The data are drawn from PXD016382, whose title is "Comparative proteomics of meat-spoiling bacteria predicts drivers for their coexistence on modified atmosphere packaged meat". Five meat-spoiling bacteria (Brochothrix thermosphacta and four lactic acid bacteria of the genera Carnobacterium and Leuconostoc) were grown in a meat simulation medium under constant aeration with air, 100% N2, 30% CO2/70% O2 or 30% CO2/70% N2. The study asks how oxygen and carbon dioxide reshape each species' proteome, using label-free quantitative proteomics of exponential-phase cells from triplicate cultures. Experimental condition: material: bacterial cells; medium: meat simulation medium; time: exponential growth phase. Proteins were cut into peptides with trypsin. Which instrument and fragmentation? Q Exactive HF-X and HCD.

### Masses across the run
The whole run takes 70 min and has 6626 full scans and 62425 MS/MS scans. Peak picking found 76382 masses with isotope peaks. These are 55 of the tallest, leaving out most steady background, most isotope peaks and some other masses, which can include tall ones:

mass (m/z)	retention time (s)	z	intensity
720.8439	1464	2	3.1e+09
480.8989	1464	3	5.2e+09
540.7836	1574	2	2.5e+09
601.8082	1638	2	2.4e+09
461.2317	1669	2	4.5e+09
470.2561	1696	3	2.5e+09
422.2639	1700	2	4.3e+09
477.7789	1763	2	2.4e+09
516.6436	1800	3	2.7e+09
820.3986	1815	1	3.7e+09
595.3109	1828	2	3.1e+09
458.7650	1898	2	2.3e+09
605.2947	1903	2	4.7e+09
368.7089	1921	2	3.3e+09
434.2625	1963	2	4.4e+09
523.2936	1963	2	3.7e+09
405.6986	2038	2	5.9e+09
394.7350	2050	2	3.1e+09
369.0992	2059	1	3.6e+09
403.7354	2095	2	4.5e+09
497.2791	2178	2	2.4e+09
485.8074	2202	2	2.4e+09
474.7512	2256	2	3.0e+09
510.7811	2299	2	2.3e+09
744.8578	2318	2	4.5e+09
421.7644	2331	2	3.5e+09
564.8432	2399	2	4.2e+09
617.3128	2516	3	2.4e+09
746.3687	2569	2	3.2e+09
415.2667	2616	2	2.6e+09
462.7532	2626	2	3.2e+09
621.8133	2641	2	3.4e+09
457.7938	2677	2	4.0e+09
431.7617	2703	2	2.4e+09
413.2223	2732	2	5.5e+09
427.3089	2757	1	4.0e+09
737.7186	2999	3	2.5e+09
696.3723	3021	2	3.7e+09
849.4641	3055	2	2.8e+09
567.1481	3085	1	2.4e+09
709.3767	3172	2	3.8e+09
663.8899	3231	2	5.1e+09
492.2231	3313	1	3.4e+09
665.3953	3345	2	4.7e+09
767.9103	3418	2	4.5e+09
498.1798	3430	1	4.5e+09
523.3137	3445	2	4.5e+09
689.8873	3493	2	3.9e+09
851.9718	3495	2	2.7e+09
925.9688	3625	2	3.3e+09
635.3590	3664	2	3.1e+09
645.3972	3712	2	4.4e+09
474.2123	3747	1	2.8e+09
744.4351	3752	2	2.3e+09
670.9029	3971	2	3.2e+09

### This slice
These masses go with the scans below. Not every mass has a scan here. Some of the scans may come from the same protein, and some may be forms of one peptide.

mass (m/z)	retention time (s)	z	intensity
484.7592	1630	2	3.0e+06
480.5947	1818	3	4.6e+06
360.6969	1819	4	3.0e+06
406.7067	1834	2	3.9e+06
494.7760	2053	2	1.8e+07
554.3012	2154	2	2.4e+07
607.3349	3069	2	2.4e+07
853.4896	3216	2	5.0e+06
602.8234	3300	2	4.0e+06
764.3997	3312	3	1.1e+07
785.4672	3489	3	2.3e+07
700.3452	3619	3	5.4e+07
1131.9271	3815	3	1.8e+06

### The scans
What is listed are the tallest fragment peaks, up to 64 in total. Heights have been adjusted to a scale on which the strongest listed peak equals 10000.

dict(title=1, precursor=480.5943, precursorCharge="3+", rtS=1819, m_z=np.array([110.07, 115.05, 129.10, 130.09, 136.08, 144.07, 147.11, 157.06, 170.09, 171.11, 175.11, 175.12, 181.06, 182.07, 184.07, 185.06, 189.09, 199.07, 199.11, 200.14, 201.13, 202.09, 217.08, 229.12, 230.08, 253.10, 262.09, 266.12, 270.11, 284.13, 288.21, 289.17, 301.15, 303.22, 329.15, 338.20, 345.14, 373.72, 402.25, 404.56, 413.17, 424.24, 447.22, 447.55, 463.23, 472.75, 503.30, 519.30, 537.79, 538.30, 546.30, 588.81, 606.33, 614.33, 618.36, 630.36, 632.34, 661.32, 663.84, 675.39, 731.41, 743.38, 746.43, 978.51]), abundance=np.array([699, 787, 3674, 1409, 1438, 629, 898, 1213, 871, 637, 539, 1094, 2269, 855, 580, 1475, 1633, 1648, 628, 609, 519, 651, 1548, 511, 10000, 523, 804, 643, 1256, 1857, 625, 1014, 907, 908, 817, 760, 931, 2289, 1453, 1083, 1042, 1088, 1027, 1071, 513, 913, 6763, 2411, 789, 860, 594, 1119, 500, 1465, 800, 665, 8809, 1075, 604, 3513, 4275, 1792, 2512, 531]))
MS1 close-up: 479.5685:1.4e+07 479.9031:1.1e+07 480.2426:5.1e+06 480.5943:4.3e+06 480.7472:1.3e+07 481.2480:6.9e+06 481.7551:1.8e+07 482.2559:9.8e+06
Matched peaks:
- y1, 175.12
- y2, 288.21
- y4, 546.30
- y5, 661.32
- y9²⁺, 537.79
- y10²⁺, 606.33
- y10³⁺, 404.56
- y11²⁺, 663.84
- b2, 229.12
- a2, 201.13
- H immonium, 110.07
- y9²⁺ 13C, 538.30
Best match: IDHALTKDEELR 0.90
Source protein: Chromosomal replication initiator protein DnaA (dnaA, A0AAW9K941)

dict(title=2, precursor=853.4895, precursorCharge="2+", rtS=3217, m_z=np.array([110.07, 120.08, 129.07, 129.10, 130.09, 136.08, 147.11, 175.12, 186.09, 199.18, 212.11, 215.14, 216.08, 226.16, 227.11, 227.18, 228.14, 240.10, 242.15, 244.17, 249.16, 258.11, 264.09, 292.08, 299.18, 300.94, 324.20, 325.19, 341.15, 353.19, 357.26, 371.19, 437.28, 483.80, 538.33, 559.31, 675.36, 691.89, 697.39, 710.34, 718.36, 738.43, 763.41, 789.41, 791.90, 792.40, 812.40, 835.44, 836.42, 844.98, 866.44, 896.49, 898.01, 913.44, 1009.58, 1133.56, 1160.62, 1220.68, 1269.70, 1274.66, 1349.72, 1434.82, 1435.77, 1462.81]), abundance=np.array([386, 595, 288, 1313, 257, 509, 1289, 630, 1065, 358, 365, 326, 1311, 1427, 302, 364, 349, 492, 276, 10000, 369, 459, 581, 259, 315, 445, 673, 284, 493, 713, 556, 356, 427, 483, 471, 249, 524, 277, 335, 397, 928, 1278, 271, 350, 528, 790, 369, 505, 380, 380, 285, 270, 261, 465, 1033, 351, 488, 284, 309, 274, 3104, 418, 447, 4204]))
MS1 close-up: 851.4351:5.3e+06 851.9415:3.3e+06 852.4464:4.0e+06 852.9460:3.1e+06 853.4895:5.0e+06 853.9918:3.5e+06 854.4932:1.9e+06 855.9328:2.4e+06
Matched peaks:
- y1, 147.11
- y2, 244.17
- y3, 357.26
- y6, 697.39
- y8²⁺, 483.80
- y11, 1269.70
- y12²⁺, 691.89
- b3, 324.20
- b4, 437.28
- b5, 538.33
- b8, 896.49
- b9, 1009.58
- b11, 1220.68
- b12, 1349.72
- b12²⁺, 675.36
- b13, 1462.81
- y1-H2O, 129.10
- y1-NH3, 130.09
- y2-H2O, 226.16
- a13, 1434.82
- prec-NH3²⁺, 844.98
- int(PN), 212.11
- int(LT), 215.14
- int(LPN), 325.19
- int(PNE), 341.15
Best match: (-17.03)-QIVLTSDRLPNEIPK 0.99
Source protein: Chromosomal replication initiator protein DnaA (dnaA, A0AAW9K941)

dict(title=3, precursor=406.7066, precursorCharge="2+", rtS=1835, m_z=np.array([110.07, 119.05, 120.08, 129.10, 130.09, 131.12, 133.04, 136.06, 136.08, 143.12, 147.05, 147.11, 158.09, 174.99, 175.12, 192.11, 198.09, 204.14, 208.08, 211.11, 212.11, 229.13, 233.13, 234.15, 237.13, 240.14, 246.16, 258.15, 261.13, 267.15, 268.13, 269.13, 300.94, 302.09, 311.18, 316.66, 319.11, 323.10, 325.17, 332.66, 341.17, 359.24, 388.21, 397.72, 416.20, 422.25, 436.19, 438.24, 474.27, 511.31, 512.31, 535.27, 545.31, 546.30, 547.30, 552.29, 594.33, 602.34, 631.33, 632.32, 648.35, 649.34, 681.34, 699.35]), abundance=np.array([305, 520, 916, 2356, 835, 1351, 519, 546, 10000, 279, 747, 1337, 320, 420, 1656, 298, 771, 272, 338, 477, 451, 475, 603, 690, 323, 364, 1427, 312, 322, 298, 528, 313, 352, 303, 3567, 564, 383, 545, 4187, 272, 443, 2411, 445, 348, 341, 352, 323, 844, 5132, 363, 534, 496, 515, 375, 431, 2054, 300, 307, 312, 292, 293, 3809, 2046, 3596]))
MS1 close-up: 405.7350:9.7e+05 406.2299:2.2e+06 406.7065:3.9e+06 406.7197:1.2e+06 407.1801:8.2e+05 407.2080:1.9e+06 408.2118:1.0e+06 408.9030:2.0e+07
Matched peaks:
- y1, 147.11
- y2, 234.15
- y4, 438.24
- y5, 552.29
- y6, 649.34
- y6²⁺, 325.17
- b2, 261.13
- y1-H2O, 129.10
- y1-NH3, 130.09
- y4-NH3²⁺, 211.11
- y5-NH3²⁺, 268.13
- y6-H2O, 631.33
- y6-NH3, 632.32
- y6-NH3²⁺, 316.66
- a2, 233.13
- int(PN), 212.11
- int(PNG), 269.13
- int(PNGF), 416.20
- F immonium, 120.08
- Y immonium, 136.08
Best match: YPNGFSK 0.98
Source protein: Nucleoside triphosphate pyrophosphohydrolase family protein (RAK27_05995, A0AAW9JRQ8)

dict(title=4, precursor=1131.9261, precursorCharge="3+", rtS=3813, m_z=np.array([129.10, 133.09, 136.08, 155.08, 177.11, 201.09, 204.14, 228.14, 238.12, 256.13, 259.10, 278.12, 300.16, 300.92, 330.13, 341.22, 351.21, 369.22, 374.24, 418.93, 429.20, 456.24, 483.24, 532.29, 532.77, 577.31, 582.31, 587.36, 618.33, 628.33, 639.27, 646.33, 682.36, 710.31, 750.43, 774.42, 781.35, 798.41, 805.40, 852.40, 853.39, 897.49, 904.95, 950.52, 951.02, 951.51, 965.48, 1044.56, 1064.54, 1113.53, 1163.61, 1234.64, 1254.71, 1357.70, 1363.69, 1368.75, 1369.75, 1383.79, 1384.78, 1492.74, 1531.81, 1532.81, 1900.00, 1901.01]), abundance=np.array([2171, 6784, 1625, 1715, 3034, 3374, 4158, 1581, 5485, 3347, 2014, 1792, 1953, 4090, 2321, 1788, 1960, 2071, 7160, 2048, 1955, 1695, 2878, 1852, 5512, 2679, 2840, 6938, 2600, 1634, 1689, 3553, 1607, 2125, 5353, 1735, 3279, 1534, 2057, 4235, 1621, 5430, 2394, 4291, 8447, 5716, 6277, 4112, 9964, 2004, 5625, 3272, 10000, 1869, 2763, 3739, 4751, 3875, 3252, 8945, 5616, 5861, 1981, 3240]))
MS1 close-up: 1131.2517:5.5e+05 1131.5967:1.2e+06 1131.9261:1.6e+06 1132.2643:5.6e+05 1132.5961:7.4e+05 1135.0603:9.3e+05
Matched peaks:
- y2, 204.14
- y4, 374.24
- y7, 587.36
- y8, 750.43
- y9, 897.49
- y10, 1044.56
- y12, 1254.71
- y13, 1368.75
- y14, 1531.81
- y18, 1900.00
- y18²⁺, 950.52
- b6, 639.27
- b7, 710.31
- b8, 781.35
- b9, 852.40
- b10, 965.48
- b10²⁺, 483.24
- b11, 1064.54
- b11²⁺, 532.77
- b12, 1163.61
- b12²⁺, 582.31
- b13, 1234.64
- b14, 1363.69
- b14²⁺, 682.36
- b15, 1492.74
- y1-H2O, 129.10
- int(PG), 155.08
- int(AE), 201.09
- int(GLG), 228.14
- int(PGT-H2O), 238.12
- int(PGT), 256.13
- int(EE), 259.10
- int(YN), 278.12
- int(VAE), 300.16
- int(AEE), 330.13
- int(PGTI), 369.22
- int(VAEE), 429.20
- int(PGTIY), 532.29
- int(PGTIYN), 646.33
- Y immonium, 136.08
- y18²⁺ 13C, 951.02
- y13 13C, 1369.75
- y14 13C, 1532.81
- y18 13C, 1901.01
Best match: GNQMAHAAALVVAEEPGTIYNPLFFYGGVGLGK at M+2 0.98
Source protein: Chromosomal replication initiator protein DnaA (dnaA, A0AAW9K941)

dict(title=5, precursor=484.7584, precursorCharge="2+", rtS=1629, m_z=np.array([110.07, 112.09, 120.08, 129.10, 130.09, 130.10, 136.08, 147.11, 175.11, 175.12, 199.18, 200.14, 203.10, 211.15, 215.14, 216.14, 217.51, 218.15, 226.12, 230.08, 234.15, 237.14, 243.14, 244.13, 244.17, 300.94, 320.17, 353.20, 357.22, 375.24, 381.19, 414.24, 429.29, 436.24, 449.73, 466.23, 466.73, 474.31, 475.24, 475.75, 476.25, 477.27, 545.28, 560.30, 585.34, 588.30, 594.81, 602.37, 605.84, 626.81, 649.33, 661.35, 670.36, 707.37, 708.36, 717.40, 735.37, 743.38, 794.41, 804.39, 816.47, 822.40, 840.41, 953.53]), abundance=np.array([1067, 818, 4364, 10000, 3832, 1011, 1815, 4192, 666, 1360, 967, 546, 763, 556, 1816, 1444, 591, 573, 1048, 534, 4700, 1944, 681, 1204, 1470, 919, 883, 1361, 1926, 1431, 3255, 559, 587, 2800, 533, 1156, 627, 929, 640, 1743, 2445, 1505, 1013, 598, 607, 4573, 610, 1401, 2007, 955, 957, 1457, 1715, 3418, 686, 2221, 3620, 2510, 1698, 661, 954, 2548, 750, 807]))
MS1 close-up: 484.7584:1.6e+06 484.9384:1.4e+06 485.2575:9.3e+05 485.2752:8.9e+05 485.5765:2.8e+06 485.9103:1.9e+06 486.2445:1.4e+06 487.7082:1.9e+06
Against scan 3, the neutral mass is about 156.10 Da heavier. Shared peaks include that scan's y1, y2 and y6.
Matched peaks:
- y1, 147.11
- y2, 234.15
- y6, 649.33
- b2, 320.17
- b5, 588.30
- b6, 735.37
- b7, 822.40
- y1-H2O, 129.10
- y1-NH3, 130.09
- y2-H2O, 216.14
- b7-H2O, 804.39
- a5, 560.30
- a6, 707.37
- a7, 794.41
- prec-H2O²⁺, 475.75
- prec-NH3²⁺, 476.25
- R-NH3 immonium, 112.09
- F immonium, 120.08
- Y immonium, 136.08
Best match: RYPNGFSK 0.95
Source protein: Nucleoside triphosphate pyrophosphohydrolase family protein (RAK27_05995, A0AAW9JRQ8)
Further peaks fit a co-eluting peptide: IEKEHVDQVVTR [z=3] - b2 243.14, y3 375.24, y4 474.31, y5 602.37, y6 717.40, y7 816.47, y8 953.53

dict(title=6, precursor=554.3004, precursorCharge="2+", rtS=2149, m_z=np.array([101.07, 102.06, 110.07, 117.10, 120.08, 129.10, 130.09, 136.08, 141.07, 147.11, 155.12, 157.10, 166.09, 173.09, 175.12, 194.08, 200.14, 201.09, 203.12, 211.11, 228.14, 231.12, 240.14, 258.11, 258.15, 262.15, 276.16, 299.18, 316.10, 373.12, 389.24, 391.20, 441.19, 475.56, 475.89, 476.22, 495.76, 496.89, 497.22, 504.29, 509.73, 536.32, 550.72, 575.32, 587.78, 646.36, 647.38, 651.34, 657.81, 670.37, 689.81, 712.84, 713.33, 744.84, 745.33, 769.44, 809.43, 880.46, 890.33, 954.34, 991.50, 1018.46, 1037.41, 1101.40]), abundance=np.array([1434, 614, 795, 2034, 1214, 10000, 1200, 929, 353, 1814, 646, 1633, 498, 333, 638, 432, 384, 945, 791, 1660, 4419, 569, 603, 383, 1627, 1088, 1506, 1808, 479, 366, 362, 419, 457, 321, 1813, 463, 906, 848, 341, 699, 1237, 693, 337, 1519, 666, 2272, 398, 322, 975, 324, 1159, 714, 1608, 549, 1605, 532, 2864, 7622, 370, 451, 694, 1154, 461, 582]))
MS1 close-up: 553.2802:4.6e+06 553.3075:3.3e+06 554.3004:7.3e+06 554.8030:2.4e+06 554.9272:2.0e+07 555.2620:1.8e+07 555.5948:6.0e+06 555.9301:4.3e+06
Matched peaks:
- y1, 175.12
- y2, 262.15
- y3, 391.20
- y4, 504.29
- y5, 575.32
- y6, 646.36
- y7, 809.43
- y8, 880.46
- b2, 228.14
- b3, 299.18
- y9-NH3, 991.50
- y9-H2O²⁺, 495.76
- b2-NH3, 211.11
- a2, 200.14
- Q immonium, 101.07
- E immonium, 102.06
- Y immonium, 136.08
Best match: VQAYAAIESR 0.99
Source protein: Chromosomal replication initiator protein DnaA (dnaA, A0AAW9K941)
Further peaks fit a co-eluting peptide: GVQGM(+15.99)GVHDDDFIEK [z=3] - y1 147.11, b2 157.10, y2 276.16, y3 389.24, y4 536.32, y5 651.34, y8 1018.46

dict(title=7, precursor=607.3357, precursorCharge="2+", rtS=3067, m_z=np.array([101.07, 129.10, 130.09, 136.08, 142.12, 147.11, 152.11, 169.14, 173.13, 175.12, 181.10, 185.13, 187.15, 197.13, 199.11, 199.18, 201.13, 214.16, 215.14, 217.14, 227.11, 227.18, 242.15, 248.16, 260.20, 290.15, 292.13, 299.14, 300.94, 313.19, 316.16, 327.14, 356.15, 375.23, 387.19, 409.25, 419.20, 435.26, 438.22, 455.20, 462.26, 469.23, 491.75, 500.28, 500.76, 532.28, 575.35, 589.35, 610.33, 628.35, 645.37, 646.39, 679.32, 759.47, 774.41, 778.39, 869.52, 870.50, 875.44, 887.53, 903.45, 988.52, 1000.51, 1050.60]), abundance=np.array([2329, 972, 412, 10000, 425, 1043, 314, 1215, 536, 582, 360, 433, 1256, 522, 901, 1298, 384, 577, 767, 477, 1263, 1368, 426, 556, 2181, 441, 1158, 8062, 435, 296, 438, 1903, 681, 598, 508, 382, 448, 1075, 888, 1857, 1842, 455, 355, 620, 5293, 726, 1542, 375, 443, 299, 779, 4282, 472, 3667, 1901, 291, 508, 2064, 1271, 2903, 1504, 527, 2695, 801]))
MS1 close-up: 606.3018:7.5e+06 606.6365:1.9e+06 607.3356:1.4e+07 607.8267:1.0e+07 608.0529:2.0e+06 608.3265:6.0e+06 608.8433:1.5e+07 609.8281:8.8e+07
Matched peaks:
- y1, 147.11
- y2, 260.20
- y3, 375.23
- y4, 462.26
- y5, 575.35
- y6, 646.39
- y7, 759.47
- y8, 887.53
- y9, 1050.60
- b2, 327.14
- b3, 455.20
- y1-H2O, 129.10
- y1-NH3, 130.09
- y8-H2O, 869.52
- y8-NH3, 870.50
- y8-H2O²⁺, 435.26
- a2, 299.14
- int(LS-CO), 173.13
- int(IA), 185.13
- int(LS), 201.13
- int(QI-CO), 214.16
- int(QI), 242.15
- int(YQ), 292.13
- int(QIA), 313.19
- int(LSD), 316.16
- int(ALSD), 387.19
- Q immonium, 101.07
- Y immonium, 136.08
Best match: YYQIALSDLK 0.99
Source protein: Chromosomal replication initiator protein DnaA (dnaA, A0AAW9K941)
Further peaks fit a co-eluting peptide: LTPEELIEDR [z=2] - y1 175.12, b2 215.14, y2 290.15, y3 419.20, y4 532.28, y5 645.37, y6 774.41, y7 903.45, y8 1000.51

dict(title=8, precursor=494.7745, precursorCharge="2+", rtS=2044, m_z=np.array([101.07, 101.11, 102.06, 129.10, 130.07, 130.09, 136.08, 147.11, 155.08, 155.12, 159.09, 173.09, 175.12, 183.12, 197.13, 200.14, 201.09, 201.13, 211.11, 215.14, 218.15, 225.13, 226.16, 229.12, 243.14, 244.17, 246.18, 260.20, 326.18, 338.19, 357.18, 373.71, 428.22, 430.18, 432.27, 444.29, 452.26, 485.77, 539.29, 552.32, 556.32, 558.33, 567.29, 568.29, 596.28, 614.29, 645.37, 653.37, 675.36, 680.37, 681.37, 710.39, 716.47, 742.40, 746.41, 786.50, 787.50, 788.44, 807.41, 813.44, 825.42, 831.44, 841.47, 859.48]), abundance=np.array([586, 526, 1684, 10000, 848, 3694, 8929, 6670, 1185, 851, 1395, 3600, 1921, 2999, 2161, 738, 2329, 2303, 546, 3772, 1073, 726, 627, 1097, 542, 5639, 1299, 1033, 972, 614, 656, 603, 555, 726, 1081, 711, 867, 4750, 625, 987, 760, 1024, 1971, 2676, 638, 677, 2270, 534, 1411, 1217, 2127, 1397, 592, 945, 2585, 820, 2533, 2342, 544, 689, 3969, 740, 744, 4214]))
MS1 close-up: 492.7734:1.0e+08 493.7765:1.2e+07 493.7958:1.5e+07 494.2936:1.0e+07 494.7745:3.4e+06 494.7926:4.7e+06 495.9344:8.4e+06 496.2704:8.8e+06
Matched peaks:
- y1, 147.11
- y2, 244.17
- y4, 444.29
- y5, 558.33
- y6, 645.37
- y7, 746.41
- y7²⁺, 373.71
- b2, 243.14
- y1-H2O, 129.10
- y1-NH3, 130.09
- y2-H2O, 226.16
- b2-H2O, 225.13
- b3-H2O, 326.18
- b6-H2O, 614.29
- a1, 102.06
- a2, 215.14
- prec-H2O²⁺, 485.77
- K immonium, 101.11
Best match: ELTSNSLPK 0.99
Source protein: Chromosomal replication initiator protein DnaA (dnaA, A0AAW9K941)

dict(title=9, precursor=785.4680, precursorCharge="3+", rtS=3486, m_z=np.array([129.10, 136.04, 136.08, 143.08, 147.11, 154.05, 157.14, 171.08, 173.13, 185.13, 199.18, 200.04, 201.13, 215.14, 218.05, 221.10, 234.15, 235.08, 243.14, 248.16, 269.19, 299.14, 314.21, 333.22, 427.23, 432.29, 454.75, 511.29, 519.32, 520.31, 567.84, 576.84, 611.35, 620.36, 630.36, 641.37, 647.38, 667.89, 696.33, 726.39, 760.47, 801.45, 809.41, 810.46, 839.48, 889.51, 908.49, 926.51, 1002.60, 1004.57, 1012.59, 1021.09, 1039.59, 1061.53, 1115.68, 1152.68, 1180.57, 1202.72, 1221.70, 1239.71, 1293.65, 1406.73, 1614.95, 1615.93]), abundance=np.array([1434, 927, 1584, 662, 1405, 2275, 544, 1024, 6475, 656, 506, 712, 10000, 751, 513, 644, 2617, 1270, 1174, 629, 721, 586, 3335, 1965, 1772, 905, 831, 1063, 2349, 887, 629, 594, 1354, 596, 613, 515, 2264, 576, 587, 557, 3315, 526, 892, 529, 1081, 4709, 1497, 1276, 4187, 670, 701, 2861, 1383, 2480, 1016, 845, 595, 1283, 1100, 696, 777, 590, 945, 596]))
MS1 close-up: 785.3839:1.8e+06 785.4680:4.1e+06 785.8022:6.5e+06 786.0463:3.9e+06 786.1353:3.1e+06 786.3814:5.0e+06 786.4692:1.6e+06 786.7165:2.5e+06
Matched peaks:
- y1, 147.11
- y2, 234.15
- y3, 333.22
- y4, 432.29
- y5, 519.32
- y6, 647.38
- y7, 760.47
- y8, 889.51
- y9, 1002.60
- y10, 1115.68
- y11, 1202.72
- y15, 1614.95
- y19²⁺, 1021.09
- b2, 201.13
- b3, 314.21
- b10, 1039.59
- b11, 1152.68
- b11²⁺, 576.84
- b12, 1239.71
- b12²⁺, 620.36
- y1-H2O, 129.10
- y6-NH3, 630.36
- y19-NH3²⁺, 1012.59
- b10-H2O²⁺, 511.29
- b11-H2O²⁺, 567.84
- b12-H2O, 1221.70
- b12-H2O²⁺, 611.35
- b13-H2O²⁺, 667.89
- a2, 173.13
- int(TL), 215.14
- int(LE), 243.14
- int(PSN), 299.14
- int(PSNK), 427.23
Best match: SILPSNKPTTLSILEIQSVVSK 0.99
Source protein: Chromosomal replication initiator protein DnaA (dnaA, A0AAW9K941)

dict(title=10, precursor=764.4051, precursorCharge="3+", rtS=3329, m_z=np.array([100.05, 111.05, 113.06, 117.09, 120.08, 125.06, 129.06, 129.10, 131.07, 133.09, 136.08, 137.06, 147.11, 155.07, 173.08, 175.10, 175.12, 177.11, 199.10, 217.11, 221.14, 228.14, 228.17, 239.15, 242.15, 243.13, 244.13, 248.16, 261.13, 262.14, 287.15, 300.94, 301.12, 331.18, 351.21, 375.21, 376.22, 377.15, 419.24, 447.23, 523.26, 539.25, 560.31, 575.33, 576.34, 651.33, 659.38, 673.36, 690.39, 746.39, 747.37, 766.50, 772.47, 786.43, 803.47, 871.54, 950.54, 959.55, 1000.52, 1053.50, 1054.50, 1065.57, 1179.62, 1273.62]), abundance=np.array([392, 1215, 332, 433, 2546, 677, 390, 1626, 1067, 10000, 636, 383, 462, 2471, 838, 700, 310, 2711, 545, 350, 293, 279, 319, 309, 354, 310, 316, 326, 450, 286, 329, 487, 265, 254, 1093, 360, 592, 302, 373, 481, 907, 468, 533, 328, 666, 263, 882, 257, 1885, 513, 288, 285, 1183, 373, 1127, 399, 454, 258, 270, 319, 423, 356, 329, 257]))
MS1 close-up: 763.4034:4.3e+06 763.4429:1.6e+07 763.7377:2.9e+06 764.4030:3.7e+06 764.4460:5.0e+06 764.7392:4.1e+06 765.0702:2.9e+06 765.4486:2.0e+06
Matched peaks:
- y1, 147.11
- y2, 248.16
- y3, 376.22
- y5, 576.34
- y6, 690.39
- y7, 803.47
- y8, 950.54
- y9, 1065.57
- y10, 1179.62
- b2, 228.17
- y1-H2O, 129.10
- y6-NH3, 673.36
- b5-NH3, 560.31
- int(AND), 301.12
- int(FIN), 375.21
- int(NDF), 377.15
- F immonium, 120.08
- Y immonium, 136.08
Best match: VKYVSSETFANDFINSIQTK 0.90
Source protein: Chromosomal replication initiator protein DnaA (dnaA, A0AAW9K941)

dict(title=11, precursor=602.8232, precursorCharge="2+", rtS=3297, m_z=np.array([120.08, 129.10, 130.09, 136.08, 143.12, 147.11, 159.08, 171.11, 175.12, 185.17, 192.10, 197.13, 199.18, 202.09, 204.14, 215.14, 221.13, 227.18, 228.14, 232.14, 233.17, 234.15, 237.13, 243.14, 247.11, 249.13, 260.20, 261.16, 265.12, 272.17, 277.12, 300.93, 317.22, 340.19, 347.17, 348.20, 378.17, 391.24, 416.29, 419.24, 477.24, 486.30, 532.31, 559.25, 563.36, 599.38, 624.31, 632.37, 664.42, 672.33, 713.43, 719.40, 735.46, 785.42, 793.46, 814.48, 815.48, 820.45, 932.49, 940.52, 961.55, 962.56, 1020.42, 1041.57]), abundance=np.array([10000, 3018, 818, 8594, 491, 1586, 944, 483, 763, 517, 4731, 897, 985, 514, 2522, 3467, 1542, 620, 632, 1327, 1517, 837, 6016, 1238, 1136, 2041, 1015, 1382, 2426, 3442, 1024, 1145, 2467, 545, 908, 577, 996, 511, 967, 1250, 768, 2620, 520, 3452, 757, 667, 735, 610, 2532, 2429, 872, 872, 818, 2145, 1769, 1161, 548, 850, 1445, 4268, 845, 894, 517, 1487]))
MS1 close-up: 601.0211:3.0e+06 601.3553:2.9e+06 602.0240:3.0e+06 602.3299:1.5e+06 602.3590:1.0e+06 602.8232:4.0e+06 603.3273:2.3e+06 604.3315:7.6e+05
Matched peaks:
- y1, 147.11
- y2, 204.14
- y3, 317.22
- y4, 416.29
- y5, 563.36
- y6, 664.42
- y7, 793.46
- y8, 940.52
- y9, 1041.57
- b2, 265.12
- y1-H2O, 129.10
- y1-NH3, 130.09
- b2-H2O, 247.11
- a2, 237.13
- int(IG-CO), 143.12
- int(IG), 171.11
- int(TF-CO), 221.13
- int(TF), 249.13
- int(FE), 277.12
- int(TFV), 348.20
- int(TFE), 378.17
- int(ETFV), 477.24
- F immonium, 120.08
- Y immonium, 136.08
Best match: YTFETFVIGK 0.99
Source protein: Chromosomal replication initiator protein DnaA (dnaA, A0AAW9K941)

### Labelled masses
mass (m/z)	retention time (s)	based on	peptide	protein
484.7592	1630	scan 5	RYPNGFSK	Nucleoside triphosphate pyrophosphohydrolase family protein (A0AAW9JRQ8)
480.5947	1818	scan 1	IDHALTKDEELR	dnaA
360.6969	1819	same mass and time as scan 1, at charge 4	IDHALTKDEELR	dnaA
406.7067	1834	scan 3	YPNGFSK	Nucleoside triphosphate pyrophosphohydrolase family protein (A0AAW9JRQ8)
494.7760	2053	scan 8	ELTSNSLPK	dnaA
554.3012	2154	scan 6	VQAYAAIESR	dnaA
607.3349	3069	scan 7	YYQIALSDLK	dnaA
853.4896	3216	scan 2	(-17.03)-QIVLTSDRLPNEIPK	dnaA
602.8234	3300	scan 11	YTFETFVIGK	dnaA
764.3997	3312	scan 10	VKYVSSETFANDFINSIQTK	dnaA
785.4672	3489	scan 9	SILPSNKPTTLSILEIQSVVSK	dnaA
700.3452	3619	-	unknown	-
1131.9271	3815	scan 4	GNQMAHAAALVVAEEPGTIYNPLFFYGGVGLGK at M+2	dnaA

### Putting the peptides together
- Scans 1, 2, 4, 6, 7, 8, 9, 10 and 11: 9 peptides of Chromosomal replication initiator protein DnaA (dnaA, A0AAW9K941). These scans cover residues 114-156, 176-195, 241-255, 321-330, 343-374, 395-403 and 423-434 of its 446 residues.
- Scans 3 and 5: 2 peptides of Nucleoside triphosphate pyrophosphohydrolase family protein (RAK27_05995, A0AAW9JRQ8). These scans cover residues 90-97 of its 106 residues.